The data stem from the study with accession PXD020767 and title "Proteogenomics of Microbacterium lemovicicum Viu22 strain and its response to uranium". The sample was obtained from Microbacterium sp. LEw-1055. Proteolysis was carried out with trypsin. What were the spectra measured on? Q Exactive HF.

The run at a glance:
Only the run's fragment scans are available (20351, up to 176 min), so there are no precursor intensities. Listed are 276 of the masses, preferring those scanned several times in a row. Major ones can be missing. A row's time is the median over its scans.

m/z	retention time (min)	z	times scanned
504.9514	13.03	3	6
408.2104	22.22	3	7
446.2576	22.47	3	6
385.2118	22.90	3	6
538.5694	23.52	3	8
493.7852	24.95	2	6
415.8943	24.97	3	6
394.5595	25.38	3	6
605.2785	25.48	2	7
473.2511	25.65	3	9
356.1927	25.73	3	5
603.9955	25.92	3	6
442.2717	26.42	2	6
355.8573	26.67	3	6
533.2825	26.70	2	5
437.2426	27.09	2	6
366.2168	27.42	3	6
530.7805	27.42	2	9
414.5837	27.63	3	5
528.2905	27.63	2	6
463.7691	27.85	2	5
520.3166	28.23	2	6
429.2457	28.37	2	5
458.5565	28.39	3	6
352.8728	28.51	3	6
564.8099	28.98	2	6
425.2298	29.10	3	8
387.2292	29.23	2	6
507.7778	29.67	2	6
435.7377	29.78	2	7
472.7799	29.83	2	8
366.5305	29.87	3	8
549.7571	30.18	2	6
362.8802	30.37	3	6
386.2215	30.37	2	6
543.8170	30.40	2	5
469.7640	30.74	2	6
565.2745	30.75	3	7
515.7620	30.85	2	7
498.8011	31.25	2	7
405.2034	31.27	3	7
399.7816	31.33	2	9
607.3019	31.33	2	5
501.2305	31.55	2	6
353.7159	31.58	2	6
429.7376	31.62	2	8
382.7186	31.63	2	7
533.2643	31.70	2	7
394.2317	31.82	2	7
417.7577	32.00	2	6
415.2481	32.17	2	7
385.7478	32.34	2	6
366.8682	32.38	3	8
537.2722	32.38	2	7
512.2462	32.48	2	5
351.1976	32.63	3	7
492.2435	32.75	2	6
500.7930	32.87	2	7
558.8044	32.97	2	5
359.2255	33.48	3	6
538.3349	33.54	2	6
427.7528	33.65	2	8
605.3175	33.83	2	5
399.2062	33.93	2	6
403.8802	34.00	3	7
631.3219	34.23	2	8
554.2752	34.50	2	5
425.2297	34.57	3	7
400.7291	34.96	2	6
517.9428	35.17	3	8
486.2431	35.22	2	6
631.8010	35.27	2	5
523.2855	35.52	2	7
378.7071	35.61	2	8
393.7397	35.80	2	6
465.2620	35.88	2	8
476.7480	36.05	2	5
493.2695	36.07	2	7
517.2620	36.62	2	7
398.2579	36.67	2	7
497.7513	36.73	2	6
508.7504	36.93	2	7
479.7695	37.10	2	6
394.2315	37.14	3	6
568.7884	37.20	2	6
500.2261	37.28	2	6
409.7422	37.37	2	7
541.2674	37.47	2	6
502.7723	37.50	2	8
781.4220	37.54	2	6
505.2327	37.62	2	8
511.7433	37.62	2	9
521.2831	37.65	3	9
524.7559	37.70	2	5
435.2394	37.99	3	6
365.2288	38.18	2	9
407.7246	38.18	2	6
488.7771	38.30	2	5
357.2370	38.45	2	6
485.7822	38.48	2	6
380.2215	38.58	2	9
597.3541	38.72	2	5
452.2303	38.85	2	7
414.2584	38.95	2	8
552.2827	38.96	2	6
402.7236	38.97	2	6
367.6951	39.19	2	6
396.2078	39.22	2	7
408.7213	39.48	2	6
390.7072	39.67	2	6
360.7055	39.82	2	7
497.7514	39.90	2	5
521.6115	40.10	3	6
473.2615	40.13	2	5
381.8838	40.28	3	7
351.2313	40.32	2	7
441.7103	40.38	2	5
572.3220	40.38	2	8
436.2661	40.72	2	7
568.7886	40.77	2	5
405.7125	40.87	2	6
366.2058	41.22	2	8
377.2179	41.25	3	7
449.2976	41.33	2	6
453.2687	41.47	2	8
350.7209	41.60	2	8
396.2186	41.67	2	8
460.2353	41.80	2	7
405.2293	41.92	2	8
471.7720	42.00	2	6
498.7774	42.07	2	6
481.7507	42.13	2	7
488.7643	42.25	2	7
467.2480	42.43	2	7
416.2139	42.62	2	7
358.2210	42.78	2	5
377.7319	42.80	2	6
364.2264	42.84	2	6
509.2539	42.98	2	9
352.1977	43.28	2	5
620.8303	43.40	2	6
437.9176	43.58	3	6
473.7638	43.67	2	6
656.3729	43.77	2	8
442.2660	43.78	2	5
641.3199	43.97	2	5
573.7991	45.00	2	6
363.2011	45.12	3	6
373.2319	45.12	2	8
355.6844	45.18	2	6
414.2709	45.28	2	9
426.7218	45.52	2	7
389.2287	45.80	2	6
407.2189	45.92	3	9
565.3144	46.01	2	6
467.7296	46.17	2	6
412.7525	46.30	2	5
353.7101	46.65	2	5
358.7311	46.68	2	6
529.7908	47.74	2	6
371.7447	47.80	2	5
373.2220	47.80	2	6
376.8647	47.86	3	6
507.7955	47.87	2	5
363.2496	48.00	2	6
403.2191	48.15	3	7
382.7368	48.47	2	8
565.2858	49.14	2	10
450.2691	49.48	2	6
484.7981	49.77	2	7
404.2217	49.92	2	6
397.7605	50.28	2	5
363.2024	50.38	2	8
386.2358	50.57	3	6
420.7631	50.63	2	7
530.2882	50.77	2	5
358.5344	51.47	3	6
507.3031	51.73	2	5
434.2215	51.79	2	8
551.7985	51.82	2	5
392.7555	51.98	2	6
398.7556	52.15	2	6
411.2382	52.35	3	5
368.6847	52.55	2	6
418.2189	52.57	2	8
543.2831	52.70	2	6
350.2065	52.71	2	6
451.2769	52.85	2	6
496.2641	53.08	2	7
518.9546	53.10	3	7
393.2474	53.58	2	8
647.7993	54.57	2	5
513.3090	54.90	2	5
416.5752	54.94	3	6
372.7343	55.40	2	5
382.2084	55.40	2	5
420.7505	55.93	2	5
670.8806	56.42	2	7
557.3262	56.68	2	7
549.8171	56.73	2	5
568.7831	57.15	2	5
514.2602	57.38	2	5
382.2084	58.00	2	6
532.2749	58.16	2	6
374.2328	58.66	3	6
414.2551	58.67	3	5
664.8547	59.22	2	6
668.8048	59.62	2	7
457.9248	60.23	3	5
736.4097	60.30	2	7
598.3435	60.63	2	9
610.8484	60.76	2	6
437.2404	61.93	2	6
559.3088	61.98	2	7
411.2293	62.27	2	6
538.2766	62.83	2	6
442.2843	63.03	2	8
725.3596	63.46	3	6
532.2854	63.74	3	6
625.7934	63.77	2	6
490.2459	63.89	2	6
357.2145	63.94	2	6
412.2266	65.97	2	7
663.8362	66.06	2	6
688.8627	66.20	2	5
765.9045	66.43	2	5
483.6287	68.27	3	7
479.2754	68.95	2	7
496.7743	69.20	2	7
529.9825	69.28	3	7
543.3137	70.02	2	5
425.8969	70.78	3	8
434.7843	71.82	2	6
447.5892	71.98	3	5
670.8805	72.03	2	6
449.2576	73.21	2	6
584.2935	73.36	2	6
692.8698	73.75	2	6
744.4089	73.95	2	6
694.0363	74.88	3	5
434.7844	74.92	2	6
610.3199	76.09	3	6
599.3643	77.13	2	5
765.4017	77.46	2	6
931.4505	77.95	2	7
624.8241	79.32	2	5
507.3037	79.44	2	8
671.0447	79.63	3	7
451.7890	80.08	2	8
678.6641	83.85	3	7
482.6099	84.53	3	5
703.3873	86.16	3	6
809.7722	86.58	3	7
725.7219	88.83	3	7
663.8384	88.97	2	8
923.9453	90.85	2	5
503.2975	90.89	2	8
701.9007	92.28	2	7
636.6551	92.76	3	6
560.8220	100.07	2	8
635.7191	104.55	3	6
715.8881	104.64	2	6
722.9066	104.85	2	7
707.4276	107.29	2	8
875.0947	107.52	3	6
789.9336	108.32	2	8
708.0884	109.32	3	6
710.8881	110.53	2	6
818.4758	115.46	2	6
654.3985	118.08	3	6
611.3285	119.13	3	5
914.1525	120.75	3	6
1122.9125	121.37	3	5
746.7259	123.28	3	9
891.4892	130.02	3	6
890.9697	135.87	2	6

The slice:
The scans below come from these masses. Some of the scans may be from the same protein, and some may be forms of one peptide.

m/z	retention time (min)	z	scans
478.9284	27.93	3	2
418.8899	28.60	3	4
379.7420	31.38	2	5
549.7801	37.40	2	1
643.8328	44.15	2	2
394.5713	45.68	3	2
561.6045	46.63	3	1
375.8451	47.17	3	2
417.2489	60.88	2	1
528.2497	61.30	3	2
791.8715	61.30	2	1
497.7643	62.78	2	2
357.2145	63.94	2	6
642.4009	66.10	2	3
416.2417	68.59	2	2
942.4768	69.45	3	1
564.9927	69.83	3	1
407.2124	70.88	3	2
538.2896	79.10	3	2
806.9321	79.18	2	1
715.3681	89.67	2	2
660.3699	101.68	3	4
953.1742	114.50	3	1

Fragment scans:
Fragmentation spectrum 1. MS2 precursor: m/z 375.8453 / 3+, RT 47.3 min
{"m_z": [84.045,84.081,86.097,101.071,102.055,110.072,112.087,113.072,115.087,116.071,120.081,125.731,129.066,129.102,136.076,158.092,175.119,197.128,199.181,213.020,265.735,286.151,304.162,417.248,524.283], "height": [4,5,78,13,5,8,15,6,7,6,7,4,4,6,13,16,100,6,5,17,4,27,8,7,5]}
Peak assignments: none
Sequences that fit: unknown

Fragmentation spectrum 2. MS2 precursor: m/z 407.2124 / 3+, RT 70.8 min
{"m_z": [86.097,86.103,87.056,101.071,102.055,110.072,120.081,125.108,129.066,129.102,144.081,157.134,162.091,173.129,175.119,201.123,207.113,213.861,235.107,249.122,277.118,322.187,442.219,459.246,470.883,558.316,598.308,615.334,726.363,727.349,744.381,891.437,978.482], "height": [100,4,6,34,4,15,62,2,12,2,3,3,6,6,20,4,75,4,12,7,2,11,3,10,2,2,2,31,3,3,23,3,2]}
Peak assignments:
m/z 175.119: y1
m/z 322.187: y2
m/z 459.246: y3
m/z 558.316: y4
m/z 615.334: y5
m/z 744.381: y6
m/z 891.437: y7
m/z 978.482: y8
m/z 129.066: b2
m/z 442.219: y3-NH3
m/z 598.308: y5-NH3
m/z 726.363: y6-H2O
m/z 727.349: y6-NH3
m/z 101.071: a2
m/z 173.129: int(LS-CO)
m/z 201.123: int(LS)
m/z 207.113: int(SF-CO)
m/z 235.107: int(SF)
m/z 249.122: int(FE-CO)
m/z 277.118: int(FE)
m/z 86.097: imm L/I
m/z 102.055: imm E
m/z 110.072: imm H
m/z 120.081: imm F
Sequences that fit:
1. GALSFEGVHFR (99%)

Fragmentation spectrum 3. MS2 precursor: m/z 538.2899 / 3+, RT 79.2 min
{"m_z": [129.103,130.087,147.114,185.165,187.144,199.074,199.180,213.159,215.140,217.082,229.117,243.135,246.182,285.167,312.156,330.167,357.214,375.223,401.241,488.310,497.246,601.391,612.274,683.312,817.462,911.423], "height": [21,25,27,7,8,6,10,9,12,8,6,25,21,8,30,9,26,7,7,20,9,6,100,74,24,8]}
Peak assignments:
m/z 147.114: y1
m/z 246.182: y2
m/z 375.223: y3
m/z 488.310: y4
m/z 601.391: y5
m/z 817.462: y7
m/z 285.167: b3
m/z 497.246: b5
m/z 612.274: b6
m/z 683.312: b7
m/z 911.423: b9
m/z 129.103: y1-H2O
m/z 130.087: y1-NH3
m/z 357.214: y3-H2O
m/z 187.144: int(TL-CO)
m/z 215.140: int(TL)
m/z 217.082: int(DT)
m/z 229.117: int(ID)
m/z 243.135: int(IE)
m/z 312.156: int(IDT-H2O)
m/z 330.167: int(IDT)
Sequences that fit:
1. AGRPDDAIDTLIEVK (99%)

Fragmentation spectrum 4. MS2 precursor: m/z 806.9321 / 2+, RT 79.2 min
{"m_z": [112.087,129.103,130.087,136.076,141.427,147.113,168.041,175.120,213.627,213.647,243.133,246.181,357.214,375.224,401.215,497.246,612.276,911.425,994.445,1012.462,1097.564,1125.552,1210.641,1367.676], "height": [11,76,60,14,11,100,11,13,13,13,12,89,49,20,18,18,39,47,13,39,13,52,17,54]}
Same neutral mass as scan 3, at another charge and at about the same time. Recurring here: scan 3's b5, b6, b9, y1, y2 and y3.
Peak assignments:
m/z 147.113: y1
m/z 246.181: y2
m/z 375.224: y3
m/z 497.246: b5
m/z 612.276: b6
m/z 911.425: b9
m/z 1012.462: b10
m/z 1125.552: b11
m/z 1367.676: b13
m/z 129.103: y1-H2O
m/z 130.087: y1-NH3
m/z 357.214: y3-H2O
m/z 994.445: b10-H2O
m/z 1097.564: a11
m/z 243.133: int(IE)
m/z 112.087: imm R-NH3
Sequences that fit:
1. AGRPDDAIDTLIEVK (99%)

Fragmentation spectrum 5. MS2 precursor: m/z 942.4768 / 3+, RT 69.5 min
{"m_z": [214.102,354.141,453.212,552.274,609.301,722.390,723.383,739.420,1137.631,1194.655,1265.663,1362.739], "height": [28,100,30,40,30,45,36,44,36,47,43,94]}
Peak assignments:
m/z 739.420: y7
m/z 1137.631: y11
m/z 1194.655: y12
m/z 1362.739: y14
m/z 354.141: b3
m/z 453.212: b4
m/z 552.274: b5
m/z 609.301: b6
m/z 722.390: b7
Sequences that fit:
1. TDHVVGLPEAGGGSGEPAGPTSLGVHASLR (90%)

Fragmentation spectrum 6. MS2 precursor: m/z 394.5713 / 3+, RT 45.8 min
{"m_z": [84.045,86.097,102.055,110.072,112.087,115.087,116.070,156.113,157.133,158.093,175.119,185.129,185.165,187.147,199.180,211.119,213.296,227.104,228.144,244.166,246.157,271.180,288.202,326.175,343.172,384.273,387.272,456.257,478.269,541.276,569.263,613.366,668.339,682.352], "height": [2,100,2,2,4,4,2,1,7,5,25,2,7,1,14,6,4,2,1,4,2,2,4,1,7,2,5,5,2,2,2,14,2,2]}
Peak assignments:
m/z 175.119: y1
m/z 288.202: y2
m/z 387.272: y3
m/z 613.366: y5
m/z 478.269: y8++
m/z 158.093: y1-NH3
m/z 199.180: a2
m/z 157.133: int(LA-CO)
m/z 185.129: int(LA)
m/z 227.104: int(PE)
m/z 228.144: int(AR)
m/z 343.172: int(ARD)
m/z 456.257: int(LARD)
m/z 84.045: imm E-H2O
m/z 86.097: imm L/I
m/z 102.055: imm E
m/z 112.087: imm R-NH3
Sequences that fit:
1. LLARDPEVLR (99%)

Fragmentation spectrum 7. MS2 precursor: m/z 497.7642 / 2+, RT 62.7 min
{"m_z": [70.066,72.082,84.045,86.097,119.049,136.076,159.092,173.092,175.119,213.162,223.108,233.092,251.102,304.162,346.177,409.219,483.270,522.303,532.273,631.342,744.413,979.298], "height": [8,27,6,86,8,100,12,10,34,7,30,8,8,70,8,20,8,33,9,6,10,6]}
Peak assignments:
m/z 175.119: y1
m/z 304.162: y2
m/z 532.273: y4
m/z 631.342: y5
m/z 251.102: b2
m/z 233.092: b2-H2O
m/z 346.177: b3-H2O
m/z 223.108: a2
m/z 213.162: int(LV)
m/z 72.082: imm V
m/z 84.045: imm E-H2O
m/z 86.097: imm L/I
m/z 136.076: imm Y
Sequences that fit:
1. YSLVLDER (99%)

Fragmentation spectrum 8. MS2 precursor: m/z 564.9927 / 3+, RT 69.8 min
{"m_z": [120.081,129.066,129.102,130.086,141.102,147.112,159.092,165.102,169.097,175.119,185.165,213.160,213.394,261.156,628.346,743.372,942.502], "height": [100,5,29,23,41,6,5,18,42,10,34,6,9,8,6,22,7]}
Peak assignments:
m/z 175.119: y1
m/z 165.102: y3++
m/z 628.346: y6
m/z 743.372: y7
m/z 942.502: y9
m/z 213.160: b2
m/z 185.165: a2
Sequences that fit:
1. VLPAISAVAKDEVAGPR (90%)

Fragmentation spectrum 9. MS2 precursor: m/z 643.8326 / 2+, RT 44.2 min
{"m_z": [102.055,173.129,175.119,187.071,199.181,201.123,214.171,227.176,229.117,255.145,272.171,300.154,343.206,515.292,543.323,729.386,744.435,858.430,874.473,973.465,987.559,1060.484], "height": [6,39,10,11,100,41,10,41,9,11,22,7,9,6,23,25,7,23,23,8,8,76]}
Peak assignments:
m/z 175.119: y1
m/z 272.171: y2
m/z 343.206: y3
m/z 543.323: y5
m/z 729.386: y7
m/z 858.430: y8
m/z 973.465: y9
m/z 1060.484: y10
m/z 227.176: b2
m/z 255.145: y2-NH3
m/z 199.181: a2
m/z 173.129: int(LS-CO)
m/z 187.071: int(EG)
m/z 201.123: int(LS)
m/z 102.055: imm E
Sequences that fit:
1. ILSDEGETVAPR (99%)

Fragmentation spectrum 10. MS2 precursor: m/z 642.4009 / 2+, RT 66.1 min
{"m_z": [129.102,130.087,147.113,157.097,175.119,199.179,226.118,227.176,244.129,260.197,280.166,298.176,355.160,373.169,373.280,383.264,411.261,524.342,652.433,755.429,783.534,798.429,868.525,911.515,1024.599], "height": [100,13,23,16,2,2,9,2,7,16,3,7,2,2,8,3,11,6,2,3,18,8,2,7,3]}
Peak assignments:
m/z 147.113: y1
m/z 260.197: y2
m/z 373.280: y3
m/z 783.534: y7
m/z 157.097: b2
m/z 373.169: b4
m/z 798.429: b8
m/z 911.515: b9
m/z 1024.599: b10
m/z 130.087: y1-NH3
m/z 383.264: y7-H2O++
m/z 355.160: b4-H2O
m/z 129.102: a2
m/z 199.179: int(LI-CO)
m/z 227.176: int(LI)
m/z 244.129: int(DK)
m/z 280.166: int(PSL-H2O)
m/z 298.176: int(PSL)
m/z 411.261: int(PSLI)
m/z 524.342: int(PSLII)
Sequences that fit:
1. GVTDKPSLIILK (99%)

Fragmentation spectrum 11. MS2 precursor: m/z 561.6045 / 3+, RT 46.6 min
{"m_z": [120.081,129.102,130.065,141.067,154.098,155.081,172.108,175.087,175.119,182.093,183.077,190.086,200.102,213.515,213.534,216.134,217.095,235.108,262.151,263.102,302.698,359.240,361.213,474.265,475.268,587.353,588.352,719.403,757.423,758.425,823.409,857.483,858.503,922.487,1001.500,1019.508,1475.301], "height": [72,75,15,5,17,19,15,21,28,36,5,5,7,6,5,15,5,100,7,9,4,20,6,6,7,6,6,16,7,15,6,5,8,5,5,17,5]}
Peak assignments:
m/z 175.119: y1
m/z 262.151: y2
m/z 719.403: y7
m/z 1019.508: y10
m/z 263.102: b2
m/z 172.108: y3-H2O++
m/z 1001.500: y10-H2O
m/z 235.108: a2
m/z 216.134: int(SK)
m/z 120.081: imm F
Sequences that fit:
1. DFADSKGQDGTSLVSR (90%)

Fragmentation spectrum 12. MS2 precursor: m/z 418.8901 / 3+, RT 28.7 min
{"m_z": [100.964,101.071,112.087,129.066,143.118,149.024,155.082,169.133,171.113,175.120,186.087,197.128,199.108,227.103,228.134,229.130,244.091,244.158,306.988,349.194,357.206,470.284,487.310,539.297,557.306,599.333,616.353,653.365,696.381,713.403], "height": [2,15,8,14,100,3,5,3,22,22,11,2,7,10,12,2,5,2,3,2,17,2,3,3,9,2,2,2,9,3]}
Peak assignments:
m/z 175.120: y1
m/z 487.310: y4
m/z 244.158: y4++
m/z 616.353: y5
m/z 713.403: y6
m/z 357.206: y6++
m/z 171.113: b2
m/z 228.134: b3
m/z 470.284: y4-NH3
m/z 696.381: y6-NH3
m/z 143.118: a2
m/z 101.071: int(GA-CO)
m/z 129.066: int(GA)
m/z 186.087: int(GAG)
m/z 199.108: int(PE-CO)
m/z 227.103: int(PE)
m/z 244.091: int(GAD)
m/z 539.297: int(PEVGR)
m/z 112.087: imm R-NH3
Sequences that fit:
1. GLGAGADPEVGRR (99%)
Source protein: Cell division protein FtsZ (ftsZ, A0A147F7M2, Microbacterium testaceum)

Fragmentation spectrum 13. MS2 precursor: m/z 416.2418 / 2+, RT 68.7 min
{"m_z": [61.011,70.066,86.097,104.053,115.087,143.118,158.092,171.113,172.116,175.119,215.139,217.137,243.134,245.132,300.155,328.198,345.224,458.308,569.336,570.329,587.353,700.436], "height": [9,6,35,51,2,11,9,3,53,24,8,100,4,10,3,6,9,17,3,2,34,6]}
Peak assignments:
m/z 175.119: y1
m/z 345.224: y3
m/z 458.308: y4
m/z 587.353: y5
m/z 700.436: y6
m/z 245.132: b2
m/z 158.092: y1-NH3
m/z 328.198: y3-NH3
m/z 569.336: y5-H2O
m/z 570.329: y5-NH3
m/z 217.137: a2
m/z 143.118: int(LG-CO)
m/z 171.113: int(LG)
m/z 215.139: int(IE-CO)
m/z 243.134: int(IE)
m/z 300.155: int(ELG)
m/z 86.097: imm L/I
m/z 104.053: imm M
Sequences that fit:
1. MIELGLR (99%)
Source protein: Cell division protein FtsZ (ftsZ, A0A147F7M2, Microbacterium testaceum)

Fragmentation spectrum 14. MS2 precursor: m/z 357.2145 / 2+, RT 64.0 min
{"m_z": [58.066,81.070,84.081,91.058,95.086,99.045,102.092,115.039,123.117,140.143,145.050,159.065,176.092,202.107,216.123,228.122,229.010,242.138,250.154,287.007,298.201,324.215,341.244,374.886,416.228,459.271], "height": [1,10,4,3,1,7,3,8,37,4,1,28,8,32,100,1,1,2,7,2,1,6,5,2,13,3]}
Peak assignments: none
Sequences that fit: no peptide assigned

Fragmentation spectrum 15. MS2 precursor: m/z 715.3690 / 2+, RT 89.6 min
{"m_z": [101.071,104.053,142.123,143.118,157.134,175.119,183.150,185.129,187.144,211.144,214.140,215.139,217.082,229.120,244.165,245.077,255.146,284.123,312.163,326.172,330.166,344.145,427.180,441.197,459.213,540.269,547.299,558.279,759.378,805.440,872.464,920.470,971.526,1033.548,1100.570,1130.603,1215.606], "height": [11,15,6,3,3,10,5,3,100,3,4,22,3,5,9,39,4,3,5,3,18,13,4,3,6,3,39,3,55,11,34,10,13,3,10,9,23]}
Peak assignments:
m/z 175.119: y1
m/z 547.299: y5
m/z 759.378: y7
m/z 872.464: y8
m/z 971.526: y9
m/z 1100.570: y10
m/z 1215.606: y11
m/z 215.139: b2
m/z 330.166: b3
m/z 459.213: b4
m/z 558.279: b5
m/z 255.146: y2-NH3
m/z 312.163: y3-NH3
m/z 441.197: b4-H2O
m/z 540.269: b5-H2O
m/z 187.144: a2
m/z 183.150: int(LP-CO)
m/z 211.144: int(LP)
m/z 217.082: int(DE-CO)
m/z 229.120: int(ID)
m/z 245.077: int(DE)
m/z 284.123: int(PDA)
m/z 326.172: int(LPD)
m/z 344.145: int(DEV)
Sequences that fit:
1. TIDEVLPDAFGPR (99%)
Source protein: Cytidine deaminase (MTE01_02960, A0A147EXR0, Microbacterium testaceum)

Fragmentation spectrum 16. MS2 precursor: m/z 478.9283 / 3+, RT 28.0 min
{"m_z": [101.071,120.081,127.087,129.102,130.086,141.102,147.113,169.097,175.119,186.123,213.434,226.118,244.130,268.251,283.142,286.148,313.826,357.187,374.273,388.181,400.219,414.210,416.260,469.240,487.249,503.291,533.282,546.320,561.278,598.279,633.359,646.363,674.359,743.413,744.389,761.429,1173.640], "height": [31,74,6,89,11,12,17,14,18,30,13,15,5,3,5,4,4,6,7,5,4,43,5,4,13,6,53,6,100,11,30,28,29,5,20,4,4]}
Peak assignments:
m/z 147.113: y1
m/z 374.273: y3
m/z 546.320: y5
m/z 633.359: y6
m/z 357.187: b3
m/z 414.210: b4
m/z 561.278: b5
m/z 674.359: b6
m/z 129.102: y1-H2O
m/z 130.086: y1-NH3
m/z 743.413: y7-H2O
m/z 744.389: y7-NH3
m/z 533.282: a5
m/z 646.363: a6
m/z 244.130: int(DK)
m/z 388.181: int(SGDK)
m/z 400.219: int(GDKV)
m/z 101.071: imm Q
m/z 120.081: imm F
Sequences that fit:
1. RAEGFLQSGDKVK (99%)

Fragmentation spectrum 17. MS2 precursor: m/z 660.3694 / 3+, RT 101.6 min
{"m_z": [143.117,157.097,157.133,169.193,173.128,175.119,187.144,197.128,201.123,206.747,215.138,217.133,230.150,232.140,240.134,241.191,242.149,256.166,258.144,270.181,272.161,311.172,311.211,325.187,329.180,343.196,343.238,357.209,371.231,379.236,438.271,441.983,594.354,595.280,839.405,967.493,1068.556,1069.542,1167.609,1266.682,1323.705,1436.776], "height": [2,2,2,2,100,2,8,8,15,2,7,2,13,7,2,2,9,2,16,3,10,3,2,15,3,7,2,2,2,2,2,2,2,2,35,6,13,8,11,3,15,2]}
Peak assignments:
m/z 175.119: y1
m/z 232.140: y2
m/z 595.280: y5
m/z 839.405: y7
m/z 967.493: y8
m/z 1068.556: y9
m/z 1167.609: y10
m/z 1266.682: y11
m/z 1323.705: y12
m/z 1436.776: y13
m/z 201.123: b2
m/z 258.144: b3
m/z 329.180: b4
m/z 240.134: b3-H2O
m/z 311.172: b4-H2O
m/z 173.128: a2
m/z 230.150: a3
m/z 157.097: int(GV)
m/z 187.144: int(LT-CO)
m/z 197.128: int(LT-H2O)
m/z 215.138: int(LT)
m/z 242.149: int(IGA)
m/z 256.166: int(GVV)
m/z 270.181: int(IGV)
m/z 272.161: int(TIG)
m/z 343.196: int(GALT)
Sequences that fit:
1. SIGALTIGVVTKPFSFEGR (99%)
Source protein: Cell division protein FtsZ (ftsZ, A0A147F7M2, Microbacterium testaceum)

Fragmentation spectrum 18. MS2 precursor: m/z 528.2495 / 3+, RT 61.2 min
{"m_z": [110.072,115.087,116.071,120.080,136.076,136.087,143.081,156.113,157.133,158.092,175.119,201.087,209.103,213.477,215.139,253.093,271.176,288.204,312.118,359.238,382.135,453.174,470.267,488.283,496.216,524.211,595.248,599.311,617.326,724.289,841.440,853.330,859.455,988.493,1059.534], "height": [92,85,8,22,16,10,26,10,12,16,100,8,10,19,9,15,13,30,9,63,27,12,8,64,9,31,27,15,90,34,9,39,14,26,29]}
Peak assignments:
m/z 175.119: y1
m/z 288.204: y2
m/z 359.238: y3
m/z 488.283: y4
m/z 617.326: y5
m/z 859.455: y7
m/z 988.493: y8
m/z 1059.534: y9
m/z 143.081: b2
m/z 524.211: b5
m/z 595.248: b6
m/z 724.289: b7
m/z 853.330: b8
m/z 158.092: y1-NH3
m/z 271.176: y2-NH3
m/z 470.267: y4-H2O
m/z 599.311: y5-H2O
m/z 841.440: y7-H2O
m/z 115.087: a2
m/z 496.216: a5
m/z 201.087: int(AE)
m/z 209.103: int(HA)
m/z 253.093: int(DH)
m/z 382.135: int(EDH)
m/z 453.174: int(AEDH)
m/z 110.072: imm H
Sequences that fit:
1. AAEDHAEEIEEALR (99%)
Source protein: Cell division protein FtsZ (ftsZ, A0A147F7M2, Microbacterium testaceum)

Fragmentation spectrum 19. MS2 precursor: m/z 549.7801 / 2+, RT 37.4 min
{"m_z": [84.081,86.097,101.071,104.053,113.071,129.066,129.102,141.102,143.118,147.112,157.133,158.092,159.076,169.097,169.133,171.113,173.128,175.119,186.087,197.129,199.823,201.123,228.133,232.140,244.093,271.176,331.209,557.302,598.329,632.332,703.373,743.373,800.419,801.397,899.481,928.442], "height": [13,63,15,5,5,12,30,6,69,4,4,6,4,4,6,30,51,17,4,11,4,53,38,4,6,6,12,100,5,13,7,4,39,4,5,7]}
Against scan 12, this peptide measures about 156.10 Da lighter. Recurring here: that scan's b2, b3 and y1. Moved by the same mass: scan 12's y4 to 331.209 (y3 here), y6 to 557.302 (y5 here).
Peak assignments:
m/z 175.119: y1
m/z 232.140: y2
m/z 331.209: y3
m/z 557.302: y5
m/z 743.373: y7
m/z 928.442: y10
m/z 171.113: b2
m/z 228.133: b3
m/z 158.092: y1-NH3
m/z 143.118: a2
m/z 101.071: int(GA-CO)
m/z 129.066: int(GA)
m/z 186.087: int(GAG)
m/z 244.093: int(GAD)
m/z 86.097: imm L/I
Sequences that fit:
1. GLGAGADPEVGR (99%)
Source protein: Cell division protein FtsZ (ftsZ, A0A147F7M2, Microbacterium testaceum)

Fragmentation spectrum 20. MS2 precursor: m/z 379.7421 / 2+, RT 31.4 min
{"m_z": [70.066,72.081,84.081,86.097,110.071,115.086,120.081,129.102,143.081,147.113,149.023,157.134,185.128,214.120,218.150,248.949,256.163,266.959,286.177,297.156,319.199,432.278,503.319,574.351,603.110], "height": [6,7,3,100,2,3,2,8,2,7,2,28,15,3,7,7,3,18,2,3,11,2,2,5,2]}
Peak assignments:
m/z 147.113: y1
m/z 218.150: y2
m/z 319.199: y3
m/z 432.278: y4
m/z 503.319: y5
m/z 574.351: y6
m/z 185.128: b2
m/z 256.163: b3
m/z 129.102: y1-H2O
m/z 157.134: a2
m/z 115.086: int(AA-CO)
m/z 143.081: int(AA)
m/z 214.120: int(AAA)
m/z 286.177: int(ALT)
m/z 84.081: imm K-NH3
m/z 86.097: imm L/I
Sequences that fit:
1. LAAALTAK (99%)

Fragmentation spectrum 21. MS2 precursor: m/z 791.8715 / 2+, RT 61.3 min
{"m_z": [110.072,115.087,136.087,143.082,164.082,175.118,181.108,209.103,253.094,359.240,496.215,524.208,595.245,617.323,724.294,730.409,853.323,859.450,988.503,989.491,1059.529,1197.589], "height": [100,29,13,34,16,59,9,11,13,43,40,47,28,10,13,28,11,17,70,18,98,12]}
Same neutral mass as scan 18, in a different charge state and at about the same time. The peaks in common include scan 18's b7, b8, y1, y3, y5, y7, y8 and y9.
Peak assignments:
m/z 175.118: y1
m/z 359.240: y3
m/z 617.323: y5
m/z 730.409: y6
m/z 859.450: y7
m/z 988.503: y8
m/z 1059.529: y9
m/z 143.082: b2
m/z 524.208: b5
m/z 595.245: b6
m/z 724.294: b7
m/z 853.323: b8
m/z 115.087: a2
m/z 496.215: a5
m/z 181.108: int(HA-CO)
m/z 209.103: int(HA)
m/z 253.094: int(DH)
m/z 110.072: imm H
Sequences that fit:
1. AAEDHAEEIEEALR (99%)
Source protein: Cell division protein FtsZ (ftsZ, A0A147F7M2, Microbacterium testaceum)

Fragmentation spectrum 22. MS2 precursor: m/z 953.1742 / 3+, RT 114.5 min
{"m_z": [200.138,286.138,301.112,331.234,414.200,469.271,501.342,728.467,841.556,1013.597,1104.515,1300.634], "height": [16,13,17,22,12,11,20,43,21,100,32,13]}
Peak assignments:
m/z 331.234: y3
m/z 501.342: y5
m/z 728.467: y8
m/z 841.556: y9
m/z 1013.597: y11
m/z 286.138: b3
m/z 1104.515: b11
m/z 1300.634: b13-H2O
m/z 301.112: int(GEN)
m/z 414.200: int(IGEN)
Sequences that fit:
1. GLDPENHVNGALTIGENIGDLGGLGIALK (90%)

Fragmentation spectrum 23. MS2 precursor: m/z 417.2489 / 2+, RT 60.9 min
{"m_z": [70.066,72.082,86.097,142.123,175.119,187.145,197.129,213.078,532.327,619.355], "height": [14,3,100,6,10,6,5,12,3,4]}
Peak assignments:
m/z 175.119: y1
m/z 532.327: y4
m/z 619.355: y5
m/z 197.129: b2-H2O
m/z 187.145: a2
m/z 70.066: imm P
m/z 86.097: imm L/I
Sequences that fit:
1. ITSPLFR (95%)

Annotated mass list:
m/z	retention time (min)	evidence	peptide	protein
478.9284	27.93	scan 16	RAEGFLQSGDKVK	-
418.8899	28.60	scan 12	GLGAGADPEVGRR	ftsZ
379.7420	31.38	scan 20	LAAALTAK	-
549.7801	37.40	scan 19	GLGAGADPEVGR	ftsZ
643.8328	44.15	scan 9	ILSDEGETVAPR	-
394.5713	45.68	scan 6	LLARDPEVLR	-
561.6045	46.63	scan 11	DFADSKGQDGTSLVSR	-
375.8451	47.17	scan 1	unlabelled	-
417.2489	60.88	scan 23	ITSPLFR	-
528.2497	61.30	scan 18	AAEDHAEEIEEALR	ftsZ
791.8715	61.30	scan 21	AAEDHAEEIEEALR	ftsZ
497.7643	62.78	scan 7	YSLVLDER	-
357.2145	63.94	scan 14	unlabelled	-
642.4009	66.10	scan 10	GVTDKPSLIILK	-
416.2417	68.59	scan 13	MIELGLR	ftsZ
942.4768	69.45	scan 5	TDHVVGLPEAGGGSGEPAGPTSLGVHASLR	-
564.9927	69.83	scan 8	VLPAISAVAKDEVAGPR	-
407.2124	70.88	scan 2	GALSFEGVHFR	-
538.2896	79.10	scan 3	AGRPDDAIDTLIEVK	-
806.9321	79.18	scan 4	AGRPDDAIDTLIEVK	-
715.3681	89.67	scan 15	TIDEVLPDAFGPR	Cytidine deaminase (A0A147EXR0)
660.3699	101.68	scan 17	SIGALTIGVVTKPFSFEGR	ftsZ
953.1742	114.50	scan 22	GLDPENHVNGALTIGENIGDLGGLGIALK	-

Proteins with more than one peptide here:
- Scans 12, 13, 17, 18, 19 and 21: 5 peptides of Cell division protein FtsZ (ftsZ, A0A147F7M2, Microbacterium testaceum). These scans cover residues 27-33, 65-91 and 120-138 of its 395 residues.